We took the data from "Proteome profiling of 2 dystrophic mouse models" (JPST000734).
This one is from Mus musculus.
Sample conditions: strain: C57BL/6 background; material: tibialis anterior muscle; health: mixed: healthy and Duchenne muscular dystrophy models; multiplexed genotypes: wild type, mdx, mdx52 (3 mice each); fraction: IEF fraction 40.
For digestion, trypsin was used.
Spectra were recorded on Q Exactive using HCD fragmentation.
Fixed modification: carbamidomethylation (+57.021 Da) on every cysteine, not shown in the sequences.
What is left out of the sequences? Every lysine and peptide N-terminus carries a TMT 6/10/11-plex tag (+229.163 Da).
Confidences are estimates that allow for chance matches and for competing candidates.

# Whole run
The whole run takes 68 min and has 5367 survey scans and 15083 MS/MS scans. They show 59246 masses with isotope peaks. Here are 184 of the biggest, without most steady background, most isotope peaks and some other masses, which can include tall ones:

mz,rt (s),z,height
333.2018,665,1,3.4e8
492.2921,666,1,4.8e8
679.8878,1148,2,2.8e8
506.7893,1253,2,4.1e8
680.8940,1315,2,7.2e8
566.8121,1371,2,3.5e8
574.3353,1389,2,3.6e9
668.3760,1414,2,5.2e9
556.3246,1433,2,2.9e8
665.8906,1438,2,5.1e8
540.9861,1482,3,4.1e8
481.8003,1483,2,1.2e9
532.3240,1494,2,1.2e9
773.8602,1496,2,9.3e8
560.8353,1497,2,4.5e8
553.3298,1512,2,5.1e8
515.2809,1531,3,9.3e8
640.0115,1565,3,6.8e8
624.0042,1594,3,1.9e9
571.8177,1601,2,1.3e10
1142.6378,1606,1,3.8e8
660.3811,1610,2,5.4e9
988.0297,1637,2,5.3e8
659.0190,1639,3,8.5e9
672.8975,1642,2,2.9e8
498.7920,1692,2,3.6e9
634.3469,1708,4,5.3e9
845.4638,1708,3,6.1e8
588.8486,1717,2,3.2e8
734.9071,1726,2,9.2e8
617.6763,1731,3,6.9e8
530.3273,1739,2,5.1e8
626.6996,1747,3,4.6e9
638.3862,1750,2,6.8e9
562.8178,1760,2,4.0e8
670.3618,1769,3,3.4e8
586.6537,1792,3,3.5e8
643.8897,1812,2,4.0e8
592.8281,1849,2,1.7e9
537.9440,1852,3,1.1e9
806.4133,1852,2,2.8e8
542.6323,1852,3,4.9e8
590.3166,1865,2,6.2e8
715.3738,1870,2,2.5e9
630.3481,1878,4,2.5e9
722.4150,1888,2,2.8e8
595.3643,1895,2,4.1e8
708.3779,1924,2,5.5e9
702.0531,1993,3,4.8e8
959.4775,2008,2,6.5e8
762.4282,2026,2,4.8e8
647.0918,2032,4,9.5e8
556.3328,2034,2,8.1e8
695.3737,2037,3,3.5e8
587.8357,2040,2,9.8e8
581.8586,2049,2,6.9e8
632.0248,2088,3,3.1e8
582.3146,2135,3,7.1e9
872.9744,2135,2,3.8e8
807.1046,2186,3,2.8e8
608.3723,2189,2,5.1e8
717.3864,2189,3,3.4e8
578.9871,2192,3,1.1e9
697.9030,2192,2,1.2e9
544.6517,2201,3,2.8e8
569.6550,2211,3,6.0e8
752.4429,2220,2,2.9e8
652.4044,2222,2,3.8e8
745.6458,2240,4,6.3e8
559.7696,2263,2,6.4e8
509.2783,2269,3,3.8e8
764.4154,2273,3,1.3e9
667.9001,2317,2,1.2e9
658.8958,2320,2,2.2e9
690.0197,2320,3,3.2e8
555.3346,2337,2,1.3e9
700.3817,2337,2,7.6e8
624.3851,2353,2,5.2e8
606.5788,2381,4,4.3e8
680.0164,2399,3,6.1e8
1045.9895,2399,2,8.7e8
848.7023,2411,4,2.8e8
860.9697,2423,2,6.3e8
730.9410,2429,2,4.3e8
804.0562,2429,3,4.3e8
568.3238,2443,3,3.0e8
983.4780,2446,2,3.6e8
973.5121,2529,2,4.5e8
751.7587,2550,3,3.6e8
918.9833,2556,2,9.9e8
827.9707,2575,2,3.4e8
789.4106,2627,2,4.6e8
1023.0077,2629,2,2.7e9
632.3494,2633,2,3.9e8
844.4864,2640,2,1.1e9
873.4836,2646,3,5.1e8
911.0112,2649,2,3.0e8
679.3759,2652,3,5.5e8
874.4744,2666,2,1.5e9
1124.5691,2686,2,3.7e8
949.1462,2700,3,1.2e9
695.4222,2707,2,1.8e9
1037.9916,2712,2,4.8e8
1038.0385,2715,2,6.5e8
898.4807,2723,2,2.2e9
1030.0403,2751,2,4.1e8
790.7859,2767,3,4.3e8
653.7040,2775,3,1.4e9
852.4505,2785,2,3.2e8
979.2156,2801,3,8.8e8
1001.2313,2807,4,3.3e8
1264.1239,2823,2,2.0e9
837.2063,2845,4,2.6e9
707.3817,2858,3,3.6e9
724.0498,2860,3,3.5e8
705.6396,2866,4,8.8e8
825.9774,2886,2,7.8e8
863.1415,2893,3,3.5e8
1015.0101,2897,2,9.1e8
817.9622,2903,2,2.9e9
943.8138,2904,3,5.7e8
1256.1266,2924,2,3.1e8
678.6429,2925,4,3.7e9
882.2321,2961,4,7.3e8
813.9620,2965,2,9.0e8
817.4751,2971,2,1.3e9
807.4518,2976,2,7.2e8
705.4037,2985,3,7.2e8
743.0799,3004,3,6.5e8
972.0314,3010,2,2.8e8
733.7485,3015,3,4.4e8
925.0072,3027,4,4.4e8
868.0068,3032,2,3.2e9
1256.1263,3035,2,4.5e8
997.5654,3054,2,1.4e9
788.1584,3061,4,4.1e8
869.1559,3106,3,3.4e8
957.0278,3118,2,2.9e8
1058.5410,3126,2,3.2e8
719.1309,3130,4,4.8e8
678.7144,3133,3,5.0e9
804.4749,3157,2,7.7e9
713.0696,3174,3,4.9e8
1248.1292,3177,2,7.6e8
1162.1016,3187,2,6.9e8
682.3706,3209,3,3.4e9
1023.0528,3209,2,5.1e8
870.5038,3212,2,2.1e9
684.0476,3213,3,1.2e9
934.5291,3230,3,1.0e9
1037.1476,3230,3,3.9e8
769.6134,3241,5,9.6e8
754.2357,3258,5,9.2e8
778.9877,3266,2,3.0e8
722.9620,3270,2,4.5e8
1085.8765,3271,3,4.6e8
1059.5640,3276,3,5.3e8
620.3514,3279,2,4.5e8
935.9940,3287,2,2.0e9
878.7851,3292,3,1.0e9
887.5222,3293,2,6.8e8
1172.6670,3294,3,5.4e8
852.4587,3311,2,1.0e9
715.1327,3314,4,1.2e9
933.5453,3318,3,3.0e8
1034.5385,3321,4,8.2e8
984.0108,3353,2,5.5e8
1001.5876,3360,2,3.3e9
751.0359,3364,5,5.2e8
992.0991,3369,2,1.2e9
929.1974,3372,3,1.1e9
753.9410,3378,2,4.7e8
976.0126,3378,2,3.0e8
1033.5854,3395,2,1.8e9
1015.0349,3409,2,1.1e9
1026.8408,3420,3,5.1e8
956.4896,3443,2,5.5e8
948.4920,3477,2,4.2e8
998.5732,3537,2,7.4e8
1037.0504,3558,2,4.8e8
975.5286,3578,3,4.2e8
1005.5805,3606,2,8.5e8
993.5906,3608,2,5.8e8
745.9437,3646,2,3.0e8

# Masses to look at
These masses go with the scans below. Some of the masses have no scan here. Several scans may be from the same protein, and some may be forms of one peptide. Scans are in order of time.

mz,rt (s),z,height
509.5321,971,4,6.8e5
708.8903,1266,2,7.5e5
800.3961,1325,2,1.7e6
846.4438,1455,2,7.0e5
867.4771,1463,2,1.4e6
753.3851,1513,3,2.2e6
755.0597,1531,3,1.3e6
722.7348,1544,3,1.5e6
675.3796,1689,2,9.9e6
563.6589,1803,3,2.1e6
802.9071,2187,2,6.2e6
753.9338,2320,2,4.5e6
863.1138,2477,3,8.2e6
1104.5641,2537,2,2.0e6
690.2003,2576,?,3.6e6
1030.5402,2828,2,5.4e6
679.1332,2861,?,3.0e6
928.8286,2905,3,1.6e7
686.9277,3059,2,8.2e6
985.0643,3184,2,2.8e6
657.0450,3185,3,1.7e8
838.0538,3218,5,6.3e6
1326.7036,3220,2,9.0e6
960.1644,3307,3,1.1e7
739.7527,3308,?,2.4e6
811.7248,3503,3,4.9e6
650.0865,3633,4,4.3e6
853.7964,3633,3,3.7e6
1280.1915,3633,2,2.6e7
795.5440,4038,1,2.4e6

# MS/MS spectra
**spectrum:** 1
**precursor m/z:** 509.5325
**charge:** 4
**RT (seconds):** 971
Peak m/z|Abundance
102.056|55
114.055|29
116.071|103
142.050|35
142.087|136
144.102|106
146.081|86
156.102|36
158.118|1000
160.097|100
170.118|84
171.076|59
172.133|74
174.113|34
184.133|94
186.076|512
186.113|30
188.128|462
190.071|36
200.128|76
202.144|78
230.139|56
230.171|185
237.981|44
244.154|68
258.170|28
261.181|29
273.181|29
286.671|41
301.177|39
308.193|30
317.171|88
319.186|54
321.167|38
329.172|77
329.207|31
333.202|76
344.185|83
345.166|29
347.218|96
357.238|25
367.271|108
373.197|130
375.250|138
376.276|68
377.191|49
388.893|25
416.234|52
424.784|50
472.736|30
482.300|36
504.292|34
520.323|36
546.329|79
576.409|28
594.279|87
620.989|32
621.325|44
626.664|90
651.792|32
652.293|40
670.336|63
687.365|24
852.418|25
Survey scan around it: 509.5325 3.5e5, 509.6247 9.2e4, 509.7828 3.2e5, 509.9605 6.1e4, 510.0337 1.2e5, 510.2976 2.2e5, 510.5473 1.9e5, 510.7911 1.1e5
Match: ADRDQEGADDKK [very likely]
Source protein: RNA-binding protein 20 (Rbm20, Q3UQS8)
Peak identities: 102.06 immonium E, 230.17 whole tag, 286.67 b(3) 2+, 344.19 b(4) 2+, 367.27 y(2) 2+, 376.28 y(1), 416.23 b(2), 424.78 y(3) 2+, 472.74 b(6) 2+, 482.30 y(4) 2+, 546.33 y(6) 2+, 594.28 b(9) 2+, 651.79 b(10) 2+, 652.29 b(10) 2+ isotope, 670.34 b(4)-NH3, 687.37 b(4)

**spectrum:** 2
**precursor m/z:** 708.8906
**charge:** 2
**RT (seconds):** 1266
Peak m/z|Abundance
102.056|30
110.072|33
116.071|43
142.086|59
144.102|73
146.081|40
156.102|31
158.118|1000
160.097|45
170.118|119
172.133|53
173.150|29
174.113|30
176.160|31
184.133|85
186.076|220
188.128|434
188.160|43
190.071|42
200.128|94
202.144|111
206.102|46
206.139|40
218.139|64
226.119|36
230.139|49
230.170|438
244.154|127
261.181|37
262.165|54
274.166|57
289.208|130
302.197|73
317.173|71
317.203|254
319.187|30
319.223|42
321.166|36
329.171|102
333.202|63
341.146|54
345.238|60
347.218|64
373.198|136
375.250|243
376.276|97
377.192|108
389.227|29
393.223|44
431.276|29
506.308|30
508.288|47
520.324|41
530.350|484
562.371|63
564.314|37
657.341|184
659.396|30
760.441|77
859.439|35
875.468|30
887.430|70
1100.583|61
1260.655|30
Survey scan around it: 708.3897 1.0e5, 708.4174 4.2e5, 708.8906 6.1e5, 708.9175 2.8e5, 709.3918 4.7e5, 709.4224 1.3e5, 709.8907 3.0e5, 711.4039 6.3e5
Match: SPQDTEPGK [near certain]
Source protein: Prostate androgen-regulated mucin-like protein 1 homolog (Parm1, Q923D3)
Peak identities: 102.06 immonium E, 230.17 whole tag, 289.21 a(1), 317.20 b(1), 341.15 PQD internal, 376.28 y(1), 530.35 y(3), 657.34 b(4), 659.40 y(4), 760.44 y(5), 859.44 a(6), 875.47 y(6), 887.43 b(6), 1100.58 y(8)

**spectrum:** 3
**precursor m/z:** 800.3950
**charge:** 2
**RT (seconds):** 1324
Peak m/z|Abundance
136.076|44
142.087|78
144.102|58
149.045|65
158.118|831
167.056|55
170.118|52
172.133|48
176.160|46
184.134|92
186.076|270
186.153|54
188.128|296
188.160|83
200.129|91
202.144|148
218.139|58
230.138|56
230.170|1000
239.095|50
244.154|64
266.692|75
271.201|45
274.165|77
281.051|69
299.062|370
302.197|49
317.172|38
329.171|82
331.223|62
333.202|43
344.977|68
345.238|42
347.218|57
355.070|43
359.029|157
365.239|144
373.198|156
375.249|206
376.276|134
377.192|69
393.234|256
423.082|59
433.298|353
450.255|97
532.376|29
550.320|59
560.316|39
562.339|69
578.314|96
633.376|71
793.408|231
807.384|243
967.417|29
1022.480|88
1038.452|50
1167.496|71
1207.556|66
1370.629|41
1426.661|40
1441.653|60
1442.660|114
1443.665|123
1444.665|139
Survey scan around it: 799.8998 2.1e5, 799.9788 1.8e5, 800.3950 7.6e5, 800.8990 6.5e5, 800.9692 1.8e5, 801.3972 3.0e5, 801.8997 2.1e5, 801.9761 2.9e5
Match: YGQGGN[Deamidated]CAEGK [near certain]
Source protein: Secernin-3 (Scrn3, Q3TMH2)
Peak identities: 136.08 immonium Y, 230.17 whole tag, 365.24 a(1), 376.28 y(1), 393.23 b(1), 433.30 y(2), 450.26 b(2), 550.32 a(3), 562.34 y(3), 578.31 b(3), 633.38 y(4), 793.41 y(5), 807.38 b(6), 967.42 b(7), 1022.48 y(8), 1038.45 b(8), 1167.50 b(9), 1207.56 y(10)

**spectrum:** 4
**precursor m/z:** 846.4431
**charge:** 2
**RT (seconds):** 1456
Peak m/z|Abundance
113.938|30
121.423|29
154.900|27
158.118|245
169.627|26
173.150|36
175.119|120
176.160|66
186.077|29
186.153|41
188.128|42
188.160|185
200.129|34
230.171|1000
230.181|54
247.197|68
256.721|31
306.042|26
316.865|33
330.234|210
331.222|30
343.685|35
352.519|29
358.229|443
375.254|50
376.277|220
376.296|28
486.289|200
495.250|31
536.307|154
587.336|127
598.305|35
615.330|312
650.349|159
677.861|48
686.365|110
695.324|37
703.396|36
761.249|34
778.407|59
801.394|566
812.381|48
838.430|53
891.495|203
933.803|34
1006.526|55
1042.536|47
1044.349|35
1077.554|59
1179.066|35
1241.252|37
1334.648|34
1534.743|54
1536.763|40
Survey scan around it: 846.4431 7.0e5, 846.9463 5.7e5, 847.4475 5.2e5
Match: QQEADIQNCK [near certain]
Source protein: Golgb1 protein (Golgb1, B2RWW2)
Peak identities: 230.17 whole tag, 330.23 a(1), 358.23 b(1), 376.28 y(1), 486.29 b(2), 495.25 y(6)-NH3 2+, 536.31 y(2), 587.34 a(3), 598.31 b(3)-NH3, 615.33 b(3), 650.35 y(3), 686.37 b(4), 778.41 y(4), 801.39 b(5), 891.50 y(5), 1006.53 y(6), 1042.54 b(7), 1077.55 y(7), 1334.65 y(9)

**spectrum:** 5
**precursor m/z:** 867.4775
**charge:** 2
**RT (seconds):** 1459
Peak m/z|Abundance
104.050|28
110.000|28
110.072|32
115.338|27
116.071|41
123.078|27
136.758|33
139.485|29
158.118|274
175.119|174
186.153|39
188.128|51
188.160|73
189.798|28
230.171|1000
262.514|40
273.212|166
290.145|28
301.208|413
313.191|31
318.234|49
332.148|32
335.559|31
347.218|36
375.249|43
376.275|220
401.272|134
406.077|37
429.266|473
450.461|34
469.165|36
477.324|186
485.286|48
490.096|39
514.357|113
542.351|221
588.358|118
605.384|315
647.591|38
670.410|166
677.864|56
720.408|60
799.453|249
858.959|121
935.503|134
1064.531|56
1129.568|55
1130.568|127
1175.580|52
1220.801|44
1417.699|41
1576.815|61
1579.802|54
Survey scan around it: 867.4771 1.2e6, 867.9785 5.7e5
Match: AQLQESQDQTK [near certain]
Source protein: Golgb1 protein (Golgb1, B2RWW2)
Peak identities: 230.17 whole tag, 273.21 a(1), 301.21 b(1), 376.28 y(1), 401.27 a(2), 429.27 b(2), 477.32 y(2), 514.36 a(3), 542.35 b(3), 588.36 y(3)-NH3, 605.38 y(3), 670.41 b(4), 720.41 y(4), 799.45 b(5), 858.96 precursor-NH3 2+, 935.50 y(6), 1129.57 b(8), 1175.58 y(8)-NH3

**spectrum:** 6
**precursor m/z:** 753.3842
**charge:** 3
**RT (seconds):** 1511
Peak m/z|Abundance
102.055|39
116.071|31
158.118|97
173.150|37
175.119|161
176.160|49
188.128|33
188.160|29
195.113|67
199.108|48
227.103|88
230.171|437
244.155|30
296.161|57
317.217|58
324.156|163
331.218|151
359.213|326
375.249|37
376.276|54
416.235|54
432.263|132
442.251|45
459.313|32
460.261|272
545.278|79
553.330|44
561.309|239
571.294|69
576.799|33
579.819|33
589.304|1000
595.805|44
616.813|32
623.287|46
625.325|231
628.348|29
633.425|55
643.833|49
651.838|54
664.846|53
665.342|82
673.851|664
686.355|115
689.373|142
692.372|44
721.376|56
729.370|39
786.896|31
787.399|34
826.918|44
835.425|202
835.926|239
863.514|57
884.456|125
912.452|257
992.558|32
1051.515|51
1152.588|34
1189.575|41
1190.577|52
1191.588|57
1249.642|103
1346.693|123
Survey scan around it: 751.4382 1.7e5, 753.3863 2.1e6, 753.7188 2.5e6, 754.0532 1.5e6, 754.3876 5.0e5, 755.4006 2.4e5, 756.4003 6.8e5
Match: ETEPPEPPCETETKR [near certain]
Source protein: Beta-gamma crystallin domain containing 3 (Crybg3, A0A338P6N4)
Peak identities: 102.06 immonium E, 175.12 y(1), 195.11 PP internal, 199.11 EP-CO internal, 227.10 EP internal, 230.17 whole tag, 317.22 y(3) 2+, 324.16 EPP internal, 331.22 a(1), 359.21 b(1), 432.26 y(5) 2+, 442.25 b(2)-H2O, 459.31 TK internal, 460.26 b(2), 561.31 a(3), 571.29 b(3)-H2O, 576.80 y(7) 2+, 589.30 b(3), 616.81 y(8)-NH3 2+, 625.33 y(8) 2+, 633.43 y(3), 664.85 y(9)-H2O 2+, 665.34 y(9)-NH3 2+, 673.85 y(9) 2+, 686.36 b(4), 729.37 y(10)-H2O 2+, 786.90 y(11) 2+, 787.40 y(11) 2+ isotope, 826.92 y(12)-NH3 2+, 835.43 y(12) 2+, 835.93 y(12) 2+ isotope, 863.51 y(5), 884.46 a(6), 912.45 b(6), 992.56 y(6), 1152.59 y(7), 1249.64 y(8), 1346.69 y(9)

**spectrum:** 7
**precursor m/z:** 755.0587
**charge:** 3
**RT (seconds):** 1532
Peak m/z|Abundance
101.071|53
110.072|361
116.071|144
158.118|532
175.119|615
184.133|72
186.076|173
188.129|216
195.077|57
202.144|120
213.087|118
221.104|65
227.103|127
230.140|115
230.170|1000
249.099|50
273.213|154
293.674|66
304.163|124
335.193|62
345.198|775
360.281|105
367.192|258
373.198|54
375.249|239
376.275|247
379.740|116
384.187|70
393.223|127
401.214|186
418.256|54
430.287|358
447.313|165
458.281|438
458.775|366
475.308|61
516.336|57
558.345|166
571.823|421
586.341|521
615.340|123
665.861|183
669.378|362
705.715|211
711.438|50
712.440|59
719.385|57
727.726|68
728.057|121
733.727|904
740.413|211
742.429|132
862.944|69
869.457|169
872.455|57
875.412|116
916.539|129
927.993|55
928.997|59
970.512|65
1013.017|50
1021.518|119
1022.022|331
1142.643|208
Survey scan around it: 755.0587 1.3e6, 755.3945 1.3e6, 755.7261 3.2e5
Match: DIQM[Oxidation]AETSPEGTKPER [near certain]
Source protein: ATPase MORC2A (Morc2a, Q69ZX6)
Peak identities: 101.07 immonium Q, 175.12 y(1), 230.17 whole tag, 304.16 y(2), 345.20 b(1), 379.74 y(4) 2+, 384.19 y(3)-NH3, 401.21 y(3), 430.29 a(2), 458.28 b(2), 458.78 y(6) 2+, 516.34 GTK internal, 558.35 a(3), 571.82 y(8) 2+, 586.34 b(3), 615.34 y(9) 2+, 665.86 y(10) 2+, 669.38 b(4)-CH4SO, 733.73 precursor-CH4SO 3+, 740.41 b(5)-CH4SO, 742.43 PEGTK internal, 869.46 b(6)-CH4SO, 916.54 y(6), 970.51 b(7)-CH4SO, 1142.64 y(8)

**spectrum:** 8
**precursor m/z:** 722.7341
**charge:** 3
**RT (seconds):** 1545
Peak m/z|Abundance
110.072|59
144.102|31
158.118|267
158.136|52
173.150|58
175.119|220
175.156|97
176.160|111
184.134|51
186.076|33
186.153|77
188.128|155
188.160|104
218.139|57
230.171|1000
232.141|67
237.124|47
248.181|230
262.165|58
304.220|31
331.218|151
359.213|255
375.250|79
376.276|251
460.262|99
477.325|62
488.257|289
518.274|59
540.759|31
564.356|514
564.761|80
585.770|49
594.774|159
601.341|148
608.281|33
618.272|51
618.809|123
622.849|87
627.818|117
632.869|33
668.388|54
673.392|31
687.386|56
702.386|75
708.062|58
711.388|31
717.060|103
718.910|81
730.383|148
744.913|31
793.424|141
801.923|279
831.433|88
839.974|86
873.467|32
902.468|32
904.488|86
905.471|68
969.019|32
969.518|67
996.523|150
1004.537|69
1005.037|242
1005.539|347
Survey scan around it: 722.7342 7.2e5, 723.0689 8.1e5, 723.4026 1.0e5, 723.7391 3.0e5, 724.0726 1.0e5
Match: EELETANKNDSTK [near certain]
Source protein: DNA topoisomerase 2-beta (Top2b, Q64511)
Peak identities: 230.17 whole tag, 331.22 a(1), 359.21 b(1), 376.28 y(1), 460.26 a(2), 477.33 y(2), 488.26 b(2), 564.36 y(3), 601.34 b(3), 632.87 y(7) 2+, 668.39 y(8) 2+, 687.39 b(8) 2+, 702.39 a(4), 717.06 precursor-NH3 3+, 718.91 y(9) 2+, 730.38 b(4), 793.42 y(5), 801.92 b(10) 2+, 831.43 b(5), 839.97 y(11) 2+, 902.47 b(6), 904.49 y(12) 2+

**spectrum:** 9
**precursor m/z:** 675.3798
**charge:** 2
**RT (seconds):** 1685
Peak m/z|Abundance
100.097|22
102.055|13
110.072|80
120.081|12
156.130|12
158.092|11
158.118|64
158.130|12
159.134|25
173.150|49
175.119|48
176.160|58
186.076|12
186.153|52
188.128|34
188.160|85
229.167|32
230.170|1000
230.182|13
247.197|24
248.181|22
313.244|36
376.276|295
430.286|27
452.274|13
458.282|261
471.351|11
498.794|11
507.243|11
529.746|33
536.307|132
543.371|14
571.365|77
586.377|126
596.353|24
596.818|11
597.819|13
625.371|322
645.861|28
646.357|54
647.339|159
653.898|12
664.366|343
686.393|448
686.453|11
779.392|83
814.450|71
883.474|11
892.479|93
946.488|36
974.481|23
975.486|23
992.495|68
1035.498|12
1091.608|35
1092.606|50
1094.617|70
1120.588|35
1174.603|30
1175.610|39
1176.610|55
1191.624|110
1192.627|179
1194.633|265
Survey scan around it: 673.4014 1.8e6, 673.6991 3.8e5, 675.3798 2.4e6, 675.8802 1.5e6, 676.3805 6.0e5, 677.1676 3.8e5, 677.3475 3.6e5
Match: unassigned

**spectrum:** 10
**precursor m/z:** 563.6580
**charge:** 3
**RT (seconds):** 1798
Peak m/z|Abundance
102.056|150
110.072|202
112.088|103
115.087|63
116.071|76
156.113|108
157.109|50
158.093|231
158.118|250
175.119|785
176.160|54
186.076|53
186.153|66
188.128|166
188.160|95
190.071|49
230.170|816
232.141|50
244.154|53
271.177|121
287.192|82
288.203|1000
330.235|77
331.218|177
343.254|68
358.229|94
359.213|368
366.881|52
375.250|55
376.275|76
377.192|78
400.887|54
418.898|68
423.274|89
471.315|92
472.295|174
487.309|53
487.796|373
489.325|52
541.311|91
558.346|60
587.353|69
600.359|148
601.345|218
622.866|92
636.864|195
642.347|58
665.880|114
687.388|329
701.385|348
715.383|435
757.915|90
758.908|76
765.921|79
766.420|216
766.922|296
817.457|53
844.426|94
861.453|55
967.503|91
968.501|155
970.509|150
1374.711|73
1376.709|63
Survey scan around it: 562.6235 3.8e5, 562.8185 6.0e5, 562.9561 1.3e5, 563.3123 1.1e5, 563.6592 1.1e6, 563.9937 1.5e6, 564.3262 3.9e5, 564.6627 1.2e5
Match: ELQDEKAELR [near certain]
Source protein: RUN and FYVE domain-containing protein 1 (Rufy1, Q8BIJ7)
Peak identities: 102.06 immonium E, 112.09 immonium R-NH3, 157.11 y(1)-H2O, 158.09 y(1)-NH3, 175.12 y(1), 230.17 whole tag, 271.18 y(2)-NH3, 288.20 y(2), 331.22 a(1), 359.21 b(1), 423.27 y(5) 2+, 472.30 b(2), 487.31 EK internal, 487.80 y(6) 2+, 558.35 EKA internal, 600.36 b(3), 601.35 b(6) 2+, 636.86 b(7) 2+, 665.88 y(9) 2+, 687.39 a(4), 701.39 b(8) 2+, 715.38 b(4), 844.43 b(5)

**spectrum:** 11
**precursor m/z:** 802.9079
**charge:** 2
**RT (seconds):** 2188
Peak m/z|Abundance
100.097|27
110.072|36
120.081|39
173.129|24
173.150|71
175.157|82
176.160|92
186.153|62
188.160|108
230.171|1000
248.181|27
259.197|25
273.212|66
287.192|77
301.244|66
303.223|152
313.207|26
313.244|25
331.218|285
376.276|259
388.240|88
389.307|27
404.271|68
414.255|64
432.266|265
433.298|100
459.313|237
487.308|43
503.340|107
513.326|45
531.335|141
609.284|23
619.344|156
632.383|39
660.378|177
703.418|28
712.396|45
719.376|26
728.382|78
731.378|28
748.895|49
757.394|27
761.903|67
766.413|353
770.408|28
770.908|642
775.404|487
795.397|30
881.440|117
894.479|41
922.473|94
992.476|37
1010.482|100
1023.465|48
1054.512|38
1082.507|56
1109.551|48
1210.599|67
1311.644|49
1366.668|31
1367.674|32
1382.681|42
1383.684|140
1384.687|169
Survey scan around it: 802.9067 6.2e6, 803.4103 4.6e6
Match: TTVEDFCM[Oxidation]K [near certain]
Source protein: Developmentally-regulated GTP-binding protein 1 (Drg1, P32233)
Peak identities: 120.08 immonium F, 230.17 whole tag, 303.22 a(1), 331.22 b(1), 376.28 y(1), 404.27 a(2), 414.26 b(2)-H2O, 432.27 b(2), 459.31 y(2)-CH4SO, 503.34 a(3), 513.33 b(3)-H2O, 531.34 b(3), 619.34 y(3)-CH4SO, 632.38 a(4), 660.38 b(4), 757.39 b(5)-H2O, 766.41 y(4)-CH4SO, 770.91 precursor-CH4SO 2+, 775.40 b(5), 881.44 y(5)-CH4SO, 894.48 a(6), 922.47 b(6), 1010.48 y(6)-CH4SO, 1054.51 a(7), 1082.51 b(7), 1109.55 y(7)-CH4SO, 1210.60 y(8)-CH4SO

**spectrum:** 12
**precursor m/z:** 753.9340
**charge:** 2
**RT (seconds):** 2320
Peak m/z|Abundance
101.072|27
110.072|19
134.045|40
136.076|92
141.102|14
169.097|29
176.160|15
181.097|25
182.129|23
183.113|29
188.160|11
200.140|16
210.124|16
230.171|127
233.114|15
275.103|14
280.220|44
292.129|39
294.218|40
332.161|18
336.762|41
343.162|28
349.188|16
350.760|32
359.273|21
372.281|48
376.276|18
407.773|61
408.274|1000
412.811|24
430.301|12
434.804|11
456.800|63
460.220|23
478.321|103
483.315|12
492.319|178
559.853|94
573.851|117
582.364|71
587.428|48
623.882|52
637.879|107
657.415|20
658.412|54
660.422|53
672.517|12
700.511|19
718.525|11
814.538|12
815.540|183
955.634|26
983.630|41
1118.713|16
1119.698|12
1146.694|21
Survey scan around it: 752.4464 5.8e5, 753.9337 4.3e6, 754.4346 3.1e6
Match: KLDPAYQVD [near certain]
Source protein: Myosin-binding protein C, fast-type (Mybpc2, Q5XKE0)
Peak identities: 101.07 immonium Q, 134.05 y(1), 136.08 immonium Y, 230.17 whole tag, 233.11 y(2), 332.16 PAY internal, 343.16 y(3)-H2O, 456.80 b(4) 2+, 460.22 PAYQ internal, 483.32 b(5)-H2O 2+, 492.32 b(5) 2+, 573.85 b(6) 2+, 587.43 b(1), 637.88 b(7) 2+, 672.52 a(2), 700.51 b(2), 815.54 b(3), 955.63 a(5), 983.63 b(5), 1146.69 b(6)

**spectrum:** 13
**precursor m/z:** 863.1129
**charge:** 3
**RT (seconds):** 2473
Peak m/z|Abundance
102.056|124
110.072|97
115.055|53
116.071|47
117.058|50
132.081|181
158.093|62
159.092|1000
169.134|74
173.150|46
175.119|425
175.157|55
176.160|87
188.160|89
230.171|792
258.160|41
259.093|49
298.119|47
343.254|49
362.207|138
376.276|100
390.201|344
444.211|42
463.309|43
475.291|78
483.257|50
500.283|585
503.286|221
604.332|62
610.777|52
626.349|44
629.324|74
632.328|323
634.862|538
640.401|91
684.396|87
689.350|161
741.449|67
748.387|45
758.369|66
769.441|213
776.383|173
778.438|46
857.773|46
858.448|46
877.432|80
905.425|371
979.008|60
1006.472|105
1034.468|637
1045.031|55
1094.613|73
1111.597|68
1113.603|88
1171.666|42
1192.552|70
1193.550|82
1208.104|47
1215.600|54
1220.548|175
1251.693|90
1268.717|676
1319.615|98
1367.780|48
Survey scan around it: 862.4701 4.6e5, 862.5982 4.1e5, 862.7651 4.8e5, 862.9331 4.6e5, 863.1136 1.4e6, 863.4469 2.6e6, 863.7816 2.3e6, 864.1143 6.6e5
Match: CLEGSEEWVPANKEPVER [near certain]
Source protein: Myosin-binding protein C, fast-type (Mybpc2, Q5XKE0)
Peak identities: 102.06 immonium E, 158.09 y(1)-NH3, 159.09 immonium W, 175.12 y(1), 230.17 whole tag, 259.09 EE internal, 362.21 a(1), 390.20 b(1), 475.29 a(2), 483.26 y(4)-NH3, 500.28 y(4), 503.29 b(2), 604.33 a(3), 626.35 y(9)-NH3 2+, 629.32 y(5), 632.33 b(3), 634.86 y(9) 2+, 640.40 PANK internal, 684.40 y(10) 2+, 689.35 b(4), 748.39 a(5), 758.37 b(5)-H2O, 769.44 PANKE internal, 776.38 b(5), 877.43 a(6), 905.43 b(6), 1006.47 a(7), 1034.47 b(7), 1171.67 y(8), 1192.55 a(8), 1193.55 a(8) isotope, 1220.55 b(8), 1251.69 y(9)-NH3, 1268.72 y(9), 1319.62 b(9), 1367.78 y(10)

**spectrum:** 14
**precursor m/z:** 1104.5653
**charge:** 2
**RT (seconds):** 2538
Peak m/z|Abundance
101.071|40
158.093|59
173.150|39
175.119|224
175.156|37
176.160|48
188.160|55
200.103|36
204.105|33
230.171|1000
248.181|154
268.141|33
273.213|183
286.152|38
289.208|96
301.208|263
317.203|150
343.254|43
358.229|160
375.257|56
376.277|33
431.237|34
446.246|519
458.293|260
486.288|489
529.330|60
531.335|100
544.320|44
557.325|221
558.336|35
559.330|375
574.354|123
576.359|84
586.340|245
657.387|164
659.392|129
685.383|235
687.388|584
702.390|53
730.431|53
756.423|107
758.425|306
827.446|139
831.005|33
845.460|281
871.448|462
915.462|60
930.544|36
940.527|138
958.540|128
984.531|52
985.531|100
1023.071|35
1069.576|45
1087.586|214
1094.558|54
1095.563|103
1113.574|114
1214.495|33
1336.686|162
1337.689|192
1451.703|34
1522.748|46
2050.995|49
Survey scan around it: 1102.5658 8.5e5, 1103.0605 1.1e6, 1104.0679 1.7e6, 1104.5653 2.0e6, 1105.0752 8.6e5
Match: AGQAQADLETQYSALQQR picked at isotope +1 [near certain]
Source protein: Golgb1 protein (Golgb1, B2RWW2)
Peak identities: 101.07 immonium Q, 158.09 y(1)-NH3, 175.12 y(1), 230.17 whole tag, 273.21 a(1), 286.15 y(2)-NH3, 301.21 b(1), 358.23 b(2), 431.24 y(3), 458.29 a(3), 486.29 b(3), 529.33 a(4), 544.32 y(4), 557.33 b(4), 657.39 a(5), 685.38 b(5), 702.39 y(6), 756.42 b(6), 871.45 b(7), 984.53 b(8), 985.53 b(8) isotope, 1094.56 y(9), 1095.56 precursor-NH3 2+, 1113.57 b(9), 1336.69 y(11), 1337.69 y(11) isotope, 1451.70 y(12), 1522.75 y(13)

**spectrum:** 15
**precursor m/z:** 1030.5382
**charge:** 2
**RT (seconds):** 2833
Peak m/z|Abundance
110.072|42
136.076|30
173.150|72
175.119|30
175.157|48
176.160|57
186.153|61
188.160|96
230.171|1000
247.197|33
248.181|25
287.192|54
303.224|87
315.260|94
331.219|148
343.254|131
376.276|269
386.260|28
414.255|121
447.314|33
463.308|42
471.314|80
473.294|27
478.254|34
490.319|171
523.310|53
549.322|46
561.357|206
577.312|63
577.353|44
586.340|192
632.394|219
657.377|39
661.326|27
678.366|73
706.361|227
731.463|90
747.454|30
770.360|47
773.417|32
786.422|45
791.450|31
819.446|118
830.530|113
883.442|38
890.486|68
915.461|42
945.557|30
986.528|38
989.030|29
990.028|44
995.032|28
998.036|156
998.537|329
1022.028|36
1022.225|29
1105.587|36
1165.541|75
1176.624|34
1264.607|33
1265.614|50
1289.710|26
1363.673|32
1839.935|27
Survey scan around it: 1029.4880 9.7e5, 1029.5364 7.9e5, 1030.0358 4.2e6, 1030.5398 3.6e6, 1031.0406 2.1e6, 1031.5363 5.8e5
Match: TM[Oxidation]YELACDVVAANK picked at isotope +1 [near certain]
Source protein: Protein arginine N-methyltransferase 9 (Prmt9, Q3U3W5)
Peak identities: 136.08 immonium Y, 230.17 whole tag, 303.22 a(1), 331.22 b(1), 376.28 y(1), 414.26 b(2)-CH4SO, 473.29 y(2)-NH3, 478.25 b(2), 490.32 y(2), 561.36 y(3), 632.39 y(4), 706.36 b(4)-CH4SO, 731.46 y(5), 770.36 b(4), 819.45 b(5)-CH4SO, 830.53 y(6), 883.44 b(5), 890.49 b(6)-CH4SO, 945.56 y(7), 998.04 precursor-CH4SO 2+, 998.54 precursor-CH4SO 2+ isotope, 1105.59 y(8), 1165.54 b(8)-CH4SO, 1176.62 y(9), 1264.61 b(9)-CH4SO, 1265.61 b(9)-CH4SO isotope, 1289.71 y(10), 1363.67 b(10)-CH4SO

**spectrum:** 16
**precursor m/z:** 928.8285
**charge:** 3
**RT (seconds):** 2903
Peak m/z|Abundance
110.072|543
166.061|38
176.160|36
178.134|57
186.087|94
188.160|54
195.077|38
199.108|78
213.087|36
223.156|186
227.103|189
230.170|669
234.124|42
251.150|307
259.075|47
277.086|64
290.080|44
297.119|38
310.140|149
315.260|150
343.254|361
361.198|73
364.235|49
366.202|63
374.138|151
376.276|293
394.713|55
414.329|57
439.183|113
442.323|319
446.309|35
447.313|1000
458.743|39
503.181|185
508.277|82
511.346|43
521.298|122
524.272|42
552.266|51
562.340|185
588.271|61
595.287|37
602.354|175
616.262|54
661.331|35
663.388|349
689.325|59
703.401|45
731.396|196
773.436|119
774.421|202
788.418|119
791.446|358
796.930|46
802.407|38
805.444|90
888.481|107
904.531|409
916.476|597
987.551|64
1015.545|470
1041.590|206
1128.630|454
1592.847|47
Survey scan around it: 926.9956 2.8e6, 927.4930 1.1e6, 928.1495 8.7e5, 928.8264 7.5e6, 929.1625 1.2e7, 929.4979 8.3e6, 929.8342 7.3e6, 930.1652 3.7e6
Match: LVCEGQVLPEM[Oxidation]EIHLQTDAK [near certain]
Source protein: Heat shock protein 75 kDa, mitochondrial (Trap1, Q9CQN1)
Peak identities: 110.07 immonium H, 186.09 GQ internal, 199.11 PE-CO internal, 223.16 IH-CO internal, 227.10 PE internal, 230.17 whole tag, 251.15 IH internal, 259.08 EM[Oxidation]-H2O internal, 277.09 EM[Oxidation] internal, 290.08 CE internal, 315.26 a(1), 343.25 b(1), 364.24 IHL internal, 374.14 PEM[Oxidation] internal, 376.28 y(1), 414.33 a(2), 442.32 b(2), 447.31 y(2), 503.18 PEM[Oxidation]E internal, 521.30 y(7) 2+, 562.34 y(3), 602.35 b(3), 616.26 PEM[Oxidation]EI internal, 663.39 y(4), 703.40 a(4), 731.40 b(4), 773.44 y(5)-H2O, 774.42 y(5)-NH3, 788.42 b(5), 791.45 y(5), 888.48 a(6), 904.53 y(6), 916.48 b(6), 987.55 a(7), 1015.55 b(7), 1041.59 y(7), 1128.63 b(8), 1592.85 y(12)-CH4SO

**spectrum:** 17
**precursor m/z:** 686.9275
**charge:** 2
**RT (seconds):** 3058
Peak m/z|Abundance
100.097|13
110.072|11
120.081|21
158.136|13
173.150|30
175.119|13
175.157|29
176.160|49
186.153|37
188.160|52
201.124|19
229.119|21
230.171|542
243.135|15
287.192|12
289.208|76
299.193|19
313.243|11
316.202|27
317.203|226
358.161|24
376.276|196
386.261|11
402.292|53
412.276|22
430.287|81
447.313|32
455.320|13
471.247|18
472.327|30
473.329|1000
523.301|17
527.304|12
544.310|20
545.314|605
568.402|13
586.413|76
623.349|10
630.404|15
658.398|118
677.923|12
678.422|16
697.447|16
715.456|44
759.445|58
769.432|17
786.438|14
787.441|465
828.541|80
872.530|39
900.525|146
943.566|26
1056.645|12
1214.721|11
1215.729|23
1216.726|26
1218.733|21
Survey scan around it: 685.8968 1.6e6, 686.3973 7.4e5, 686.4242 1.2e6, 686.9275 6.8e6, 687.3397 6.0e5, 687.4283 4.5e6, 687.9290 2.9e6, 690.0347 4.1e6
Match: SLDIEIPK [near certain]
Source protein: Protein arginine N-methyltransferase 9 (Prmt9, Q3U3W5)
Peak identities: 201.12 LD-CO internal, 229.12 LD internal, 230.17 whole tag, 243.14 IE internal, 289.21 a(1), 317.20 b(1), 358.16 DIE internal, 376.28 y(1), 402.29 a(2), 412.28 b(2)-H2O, 430.29 b(2), 455.32 y(2)-H2O, 471.25 LDIE internal, 473.33 y(2), 527.30 b(3)-H2O, 545.31 b(3), 568.40 y(3)-H2O, 586.41 y(3), 630.40 a(4), 658.40 b(4), 677.92 precursor-H2O 2+, 678.42 precursor-H2O 2+ isotope, 697.45 y(4)-H2O, 715.46 y(4), 759.45 a(5), 769.43 b(5)-H2O, 787.44 b(5), 828.54 y(5), 872.53 a(6), 900.53 b(6), 943.57 y(6), 1056.65 y(7)

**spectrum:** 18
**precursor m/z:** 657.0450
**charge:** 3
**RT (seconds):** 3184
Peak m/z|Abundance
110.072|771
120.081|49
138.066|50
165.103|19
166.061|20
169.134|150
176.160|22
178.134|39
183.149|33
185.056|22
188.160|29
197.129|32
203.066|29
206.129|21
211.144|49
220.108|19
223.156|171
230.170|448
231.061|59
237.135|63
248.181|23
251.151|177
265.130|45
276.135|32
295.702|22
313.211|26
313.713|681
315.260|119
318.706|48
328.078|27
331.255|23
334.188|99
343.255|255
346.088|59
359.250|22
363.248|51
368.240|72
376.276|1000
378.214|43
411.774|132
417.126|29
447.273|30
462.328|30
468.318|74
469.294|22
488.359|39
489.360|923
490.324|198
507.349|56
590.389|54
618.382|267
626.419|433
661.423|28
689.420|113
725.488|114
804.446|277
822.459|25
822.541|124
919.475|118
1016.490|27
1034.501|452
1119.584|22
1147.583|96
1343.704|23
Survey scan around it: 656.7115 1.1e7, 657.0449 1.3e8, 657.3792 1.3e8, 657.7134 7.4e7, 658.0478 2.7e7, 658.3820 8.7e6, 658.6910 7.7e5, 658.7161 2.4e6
Match: LFQADN[Deamidated]DLPVHLK [near certain]
Source protein: Cytochrome c oxidase subunit 7A1, mitochondrial (Cox7a1, P56392)
Peak identities: 110.07 immonium H, 120.08 immonium F, 169.13 PV-CO internal, 183.15 LP-CO internal, 197.13 PV internal, 203.07 DN[Deamidated]-CO internal, 211.14 LP internal, 223.16 HL-CO internal, 230.17 whole tag, 231.06 DN[Deamidated] internal, 237.14 VH internal, 251.15 HL internal, 276.14 FQ internal, 313.71 y(3) 2+, 315.26 a(1), 334.19 PVH internal, 343.26 b(1), 346.09 DN[Deamidated]D internal, 359.25 y(1)-NH3, 363.25 y(4) 2+, 376.28 y(1), 411.77 y(5) 2+, 417.13 ADN[Deamidated]D internal, 447.27 LPVH internal, 462.33 a(2), 468.32 y(6) 2+, 489.36 y(2), 490.32 b(2), 590.39 a(3), 618.38 b(3), 626.42 y(3), 661.42 a(4), 689.42 b(4), 725.49 y(4), 804.45 b(5), 822.54 y(5), 919.48 b(6), 1016.49 b(7)-H2O, 1034.50 b(7), 1119.58 a(8), 1147.58 b(8), 1343.70 b(10)

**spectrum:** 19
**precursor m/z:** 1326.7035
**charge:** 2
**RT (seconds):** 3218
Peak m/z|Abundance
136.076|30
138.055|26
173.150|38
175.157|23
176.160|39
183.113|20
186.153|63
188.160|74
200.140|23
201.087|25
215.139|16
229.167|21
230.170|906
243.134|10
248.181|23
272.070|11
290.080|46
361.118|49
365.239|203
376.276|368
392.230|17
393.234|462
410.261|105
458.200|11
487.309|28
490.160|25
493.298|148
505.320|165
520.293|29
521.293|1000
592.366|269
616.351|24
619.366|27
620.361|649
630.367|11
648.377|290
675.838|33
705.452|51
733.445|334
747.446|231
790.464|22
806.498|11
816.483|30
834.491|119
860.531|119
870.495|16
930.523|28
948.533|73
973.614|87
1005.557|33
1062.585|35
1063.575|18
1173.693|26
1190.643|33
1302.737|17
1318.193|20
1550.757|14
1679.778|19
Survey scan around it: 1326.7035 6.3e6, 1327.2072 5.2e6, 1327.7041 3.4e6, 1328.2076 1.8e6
Match: YQVITNGGQCEAELIVE[Methyl]EK [very likely]
Source protein: Myosin-binding protein C, fast-type (Mybpc2, Q5XKE0)
Peak identities: 136.08 immonium Y, 201.09 EA internal, 215.14 IT internal, 230.17 whole tag, 243.13 EL internal, 272.07 CE-H2O internal, 290.08 CE internal, 361.12 CEA internal, 365.24 a(1), 376.28 y(1), 393.23 b(1), 487.31 y(2)-H2O, 490.16 CEAE internal, 493.30 a(2), 505.32 y(2), 521.29 b(2), 592.37 a(3), 620.36 b(3), 630.37 y(3)-H2O, 648.38 y(3), 705.45 a(4), 733.45 b(4), 747.45 y(4), 806.50 a(5), 816.48 b(5)-H2O, 834.49 b(5), 860.53 y(5), 930.52 b(6)-H2O, 948.53 b(6), 973.61 y(6), 1005.56 b(7), 1062.59 b(8), 1173.69 y(8), 1190.64 b(9), 1302.74 y(9), 1318.19 precursor-NH3 2+, 1550.76 b(12), 1679.78 b(13)

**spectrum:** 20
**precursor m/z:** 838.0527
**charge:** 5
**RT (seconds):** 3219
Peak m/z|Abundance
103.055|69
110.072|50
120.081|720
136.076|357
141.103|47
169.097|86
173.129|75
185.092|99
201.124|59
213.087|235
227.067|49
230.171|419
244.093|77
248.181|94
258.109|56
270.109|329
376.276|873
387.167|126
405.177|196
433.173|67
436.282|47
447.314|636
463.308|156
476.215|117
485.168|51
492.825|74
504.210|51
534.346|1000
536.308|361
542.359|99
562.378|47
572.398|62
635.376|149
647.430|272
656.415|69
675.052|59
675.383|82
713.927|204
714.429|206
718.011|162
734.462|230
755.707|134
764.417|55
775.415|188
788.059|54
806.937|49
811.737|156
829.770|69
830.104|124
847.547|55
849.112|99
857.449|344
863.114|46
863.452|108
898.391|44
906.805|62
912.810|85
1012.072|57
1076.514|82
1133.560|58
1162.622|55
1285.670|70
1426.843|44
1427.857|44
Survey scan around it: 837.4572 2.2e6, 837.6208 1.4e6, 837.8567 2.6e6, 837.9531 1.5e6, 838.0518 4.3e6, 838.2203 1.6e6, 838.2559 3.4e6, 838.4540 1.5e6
Match: FHKLVIDDVRPEDEGDYTFVPDGYALSLSAK picked at isotope +2 [near certain]
Source protein: Myosin-binding protein C, fast-type (Mybpc2, Q5XKE0)
Peak identities: 110.07 immonium H, 120.08 immonium F, 136.08 immonium Y, 173.13 LS-CO internal, 185.09 PD-CO internal, 201.12 LS internal, 213.09 PD internal, 230.17 whole tag, 270.11 PDG internal, 376.28 y(1), 433.17 PDGY internal, 436.28 b(3) 2+, 447.31 y(2), 492.83 b(4) 2+, 504.21 PDGYA internal, 534.35 y(3), 542.36 b(5) 2+, 647.43 y(4), 656.42 b(7) 2+, 675.05 b(13) 3+, 675.38 b(13) 3+ isotope, 713.93 b(8) 2+, 714.43 b(8) 2+ isotope, 734.46 y(5), 775.42 b(16) 3+, 829.77 b(17) 3+, 830.10 b(17) 3+ isotope, 847.55 y(6), 863.45 b(18) 3+, 1012.07 b(13) 2+, 1162.62 b(16) 2+, 1285.67 b(18)-H2O 2+, 1426.84 b(8), 1427.86 b(8) isotope

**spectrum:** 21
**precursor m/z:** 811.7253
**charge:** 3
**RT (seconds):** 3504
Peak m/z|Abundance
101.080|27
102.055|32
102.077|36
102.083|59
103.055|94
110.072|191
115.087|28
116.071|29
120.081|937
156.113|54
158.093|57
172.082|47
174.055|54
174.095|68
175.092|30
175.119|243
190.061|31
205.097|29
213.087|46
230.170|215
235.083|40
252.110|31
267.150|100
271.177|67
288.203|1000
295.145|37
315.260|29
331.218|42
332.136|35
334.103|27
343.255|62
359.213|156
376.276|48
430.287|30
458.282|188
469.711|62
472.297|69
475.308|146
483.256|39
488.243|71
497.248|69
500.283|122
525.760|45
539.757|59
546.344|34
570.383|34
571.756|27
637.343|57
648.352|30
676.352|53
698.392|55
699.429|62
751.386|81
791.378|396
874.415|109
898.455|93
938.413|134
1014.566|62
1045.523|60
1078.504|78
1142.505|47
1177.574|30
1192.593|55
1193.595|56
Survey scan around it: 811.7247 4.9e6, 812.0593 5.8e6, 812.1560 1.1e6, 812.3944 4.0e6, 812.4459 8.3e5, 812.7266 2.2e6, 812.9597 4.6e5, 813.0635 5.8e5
Match: EVW[Dioxidation]DM[Oxidation]FGVFFFNHPDLR [very likely]
Source protein: NADH dehydrogenase [ubiquinone] iron-sulfur protein 3, mitochondrial (Ndufs3, Q9DCT2)
Peak identities: 102.06 immonium E, 110.07 immonium H, 120.08 immonium F, 158.09 y(1)-NH3, 175.12 y(1), 205.10 FG internal, 213.09 PD internal, 230.17 whole tag, 252.11 NH internal, 267.15 FF-CO internal, 271.18 y(2)-NH3, 288.20 y(2), 295.15 FF internal, 331.22 a(1), 334.10 W[Dioxidation]D internal, 359.21 b(1), 430.29 a(2), 458.28 b(2), 483.26 y(4)-NH3, 500.28 y(4), 637.34 y(5), 648.35 a(3), 676.35 b(3), 751.39 y(6), 791.38 b(4), 874.42 b(5)-CH4SO, 898.46 y(7), 938.41 b(5), 1045.52 y(8), 1078.50 b(7)-CH4SO, 1142.51 b(7), 1177.57 b(8)-CH4SO, 1192.59 y(9), 1193.60 y(9) isotope

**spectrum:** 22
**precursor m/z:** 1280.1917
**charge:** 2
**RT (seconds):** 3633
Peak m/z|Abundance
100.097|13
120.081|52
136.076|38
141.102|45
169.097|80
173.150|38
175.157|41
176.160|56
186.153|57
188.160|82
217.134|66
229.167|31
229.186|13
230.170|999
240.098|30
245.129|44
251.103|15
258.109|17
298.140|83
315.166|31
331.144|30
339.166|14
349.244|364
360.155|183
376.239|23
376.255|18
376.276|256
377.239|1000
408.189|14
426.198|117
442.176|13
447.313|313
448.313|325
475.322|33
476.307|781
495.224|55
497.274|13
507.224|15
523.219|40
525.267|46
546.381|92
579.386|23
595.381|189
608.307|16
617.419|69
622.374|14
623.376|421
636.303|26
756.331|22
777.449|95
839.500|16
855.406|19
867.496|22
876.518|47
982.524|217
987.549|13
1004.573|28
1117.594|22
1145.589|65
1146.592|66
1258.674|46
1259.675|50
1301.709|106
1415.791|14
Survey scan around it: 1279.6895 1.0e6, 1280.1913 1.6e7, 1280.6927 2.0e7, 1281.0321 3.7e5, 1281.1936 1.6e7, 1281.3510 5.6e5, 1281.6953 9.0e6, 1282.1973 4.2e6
Match: FVFPFDYLPAEQVCAVAK [near certain]
Source protein: Dysferlin (Dysf, Q9ESD7)
Peak identities: 120.08 immonium F, 136.08 immonium Y, 141.10 PA-CO internal, 169.10 PA internal, 217.13 FP-CO internal, 230.17 whole tag, 240.10 EQ-H2O internal, 245.13 FP internal, 258.11 EQ internal, 298.14 PAE internal, 331.14 VCA internal, 349.24 a(1), 360.16 PFD internal, 376.28 y(1), 377.24 b(1), 426.20 PAEQ internal, 447.31 y(2), 448.31 a(2), 476.31 b(2), 507.22 FPFD internal, 523.22 PFDY internal, 525.27 PAEQV internal, 546.38 y(3), 595.38 a(3), 617.42 y(4), 623.38 b(3), 636.30 PFDYL internal, 777.45 y(5), 839.50 a(5), 867.50 b(5), 876.52 y(6), 982.52 b(6), 987.55 y(7)-NH3, 1004.57 y(7), 1117.59 a(7), 1145.59 b(7), 1146.59 b(7) isotope, 1258.67 b(8), 1259.68 b(8) isotope, 1301.71 y(10)

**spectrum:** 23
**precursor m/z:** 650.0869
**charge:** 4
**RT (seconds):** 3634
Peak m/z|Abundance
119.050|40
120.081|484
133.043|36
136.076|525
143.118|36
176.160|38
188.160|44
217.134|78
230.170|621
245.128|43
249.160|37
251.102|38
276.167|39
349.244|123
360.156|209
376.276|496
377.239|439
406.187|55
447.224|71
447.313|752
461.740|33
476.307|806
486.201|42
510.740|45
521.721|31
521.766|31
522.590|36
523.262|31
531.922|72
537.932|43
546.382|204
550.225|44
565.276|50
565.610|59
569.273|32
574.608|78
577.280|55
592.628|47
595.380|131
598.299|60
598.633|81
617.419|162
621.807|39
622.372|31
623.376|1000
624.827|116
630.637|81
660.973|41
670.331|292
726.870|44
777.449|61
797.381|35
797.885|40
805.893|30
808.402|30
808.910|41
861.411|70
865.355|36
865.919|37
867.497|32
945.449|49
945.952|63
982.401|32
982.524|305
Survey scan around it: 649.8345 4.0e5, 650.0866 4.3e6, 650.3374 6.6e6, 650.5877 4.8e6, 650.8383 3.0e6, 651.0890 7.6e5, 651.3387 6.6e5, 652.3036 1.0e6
Compared with scan 22, this peptide measures about 37.95 Da heavier. The peaks in common include that scan's b(3), b(5), b(6), y(1), y(2), y(3), y(4) and y(5).
Match: FVFPFDYLPAEQVCAVAK with a calcium ion in place of two protons (+37.947 Da) (unlocalised) [very likely]
Source protein: Dysferlin (Dysf, Q9ESD7)
Peak identities: 120.08 immonium F, 133.04 immonium C(cam), 136.08 immonium Y, 217.13 FP-CO internal, 230.17 whole tag, 245.13 FP internal, 349.24 a(1), 360.16 PFD internal, 376.28 y(1), 377.24 b(1), 447.31 y(2), 476.31 b(2), 546.38 y(3), 577.28 y(8)-H2O 2+, 595.38 a(3), 617.42 y(4), 621.81 y(9) 2+, 623.38 b(3), 670.33 y(10) 2+, 726.87 y(11) 2+, 777.45 y(5), 808.40 y(12) 2+, 808.91 y(12) 2+ isotope, 865.92 y(13) 2+, 867.50 b(5), 982.52 b(6)

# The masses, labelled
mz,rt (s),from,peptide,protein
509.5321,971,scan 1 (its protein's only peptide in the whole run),ADRDQEGADDKK,Rbm20 (rests on one peptide)
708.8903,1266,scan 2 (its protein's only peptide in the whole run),SPQDTEPGK,Parm1 (rests on one peptide)
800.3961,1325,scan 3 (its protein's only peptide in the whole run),YGQGGN[Deamidated]CAEGK,Scrn3 (rests on one peptide)
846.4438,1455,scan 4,QQEADIQNCK,Golgb1
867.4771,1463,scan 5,AQLQESQDQTK,Golgb1
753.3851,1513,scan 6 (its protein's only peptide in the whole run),ETEPPEPPCETETKR,Crybg3 (rests on one peptide)
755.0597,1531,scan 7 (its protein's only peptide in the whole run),DIQM[Oxidation]AETSPEGTKPER,Morc2a (rests on one peptide)
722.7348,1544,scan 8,EELETANKNDSTK,Top2b
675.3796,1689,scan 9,unlabelled,-
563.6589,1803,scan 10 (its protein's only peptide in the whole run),ELQDEKAELR,Rufy1 (rests on one peptide)
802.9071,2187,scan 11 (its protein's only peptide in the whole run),TTVEDFCM[Oxidation]K,Drg1 (rests on one peptide)
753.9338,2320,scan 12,KLDPAYQVD,Mybpc2
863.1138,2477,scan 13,CLEGSEEWVPANKEPVER,Mybpc2
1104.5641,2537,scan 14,AGQAQADLETQYSALQQR picked at isotope +1,Golgb1
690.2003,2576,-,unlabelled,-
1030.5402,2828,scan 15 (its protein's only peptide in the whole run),TM[Oxidation]YELACDVVAANK picked at isotope +1,Prmt9 (rests on one peptide)
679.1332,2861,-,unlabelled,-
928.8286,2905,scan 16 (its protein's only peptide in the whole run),LVCEGQVLPEM[Oxidation]EIHLQTDAK,Trap1 (rests on one peptide)
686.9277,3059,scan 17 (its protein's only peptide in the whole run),SLDIEIPK,Prmt9 (rests on one peptide)
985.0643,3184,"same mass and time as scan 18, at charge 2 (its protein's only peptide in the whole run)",LFQADN[Deamidated]DLPVHLK,Cox7a1 (rests on one peptide)
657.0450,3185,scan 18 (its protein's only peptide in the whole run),LFQADN[Deamidated]DLPVHLK,Cox7a1 (rests on one peptide)
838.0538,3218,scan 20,FHKLVIDDVRPEDEGDYTFVPDGYALSLSAK picked at isotope +2,Mybpc2
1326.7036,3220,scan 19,YQVITNGGQCEAELIVE[Methyl]EK,Mybpc2
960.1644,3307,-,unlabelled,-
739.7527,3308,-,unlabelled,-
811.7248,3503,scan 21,EVW[Dioxidation]DM[Oxidation]FGVFFFNHPDLR,Ndufs3
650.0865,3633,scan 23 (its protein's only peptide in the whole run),"FVFPFDYLPAEQVCAVAK, carrying a calcium ion in place of two protons (+37.947 Da) at an undetermined site",Dysf (rests on one peptide)
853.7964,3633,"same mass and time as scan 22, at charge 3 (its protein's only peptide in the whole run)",FVFPFDYLPAEQVCAVAK,Dysf (rests on one peptide)
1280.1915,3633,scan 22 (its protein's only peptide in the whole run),FVFPFDYLPAEQVCAVAK,Dysf (rests on one peptide)
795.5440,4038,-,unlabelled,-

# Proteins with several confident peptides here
- Scans 4, 5 and 14: 3 peptides of Golgb1 protein (Golgb1, B2RWW2). These scans cover residues 360-377, 2332-2341 and 2899-2909 of its 3238 residues.
- Scans 12, 13, 19 and 20: 4 peptides of Myosin-binding protein C, fast-type (Mybpc2, Q5XKE0). These scans cover residues 256-264, 414-432, 487-517 and 771-788 of its 1136 residues.
- Scans 15 and 17: 2 peptides of Protein arginine N-methyltransferase 9 (Prmt9, Q3U3W5). These scans cover residues 211-224 and 236-243 of its 846 residues.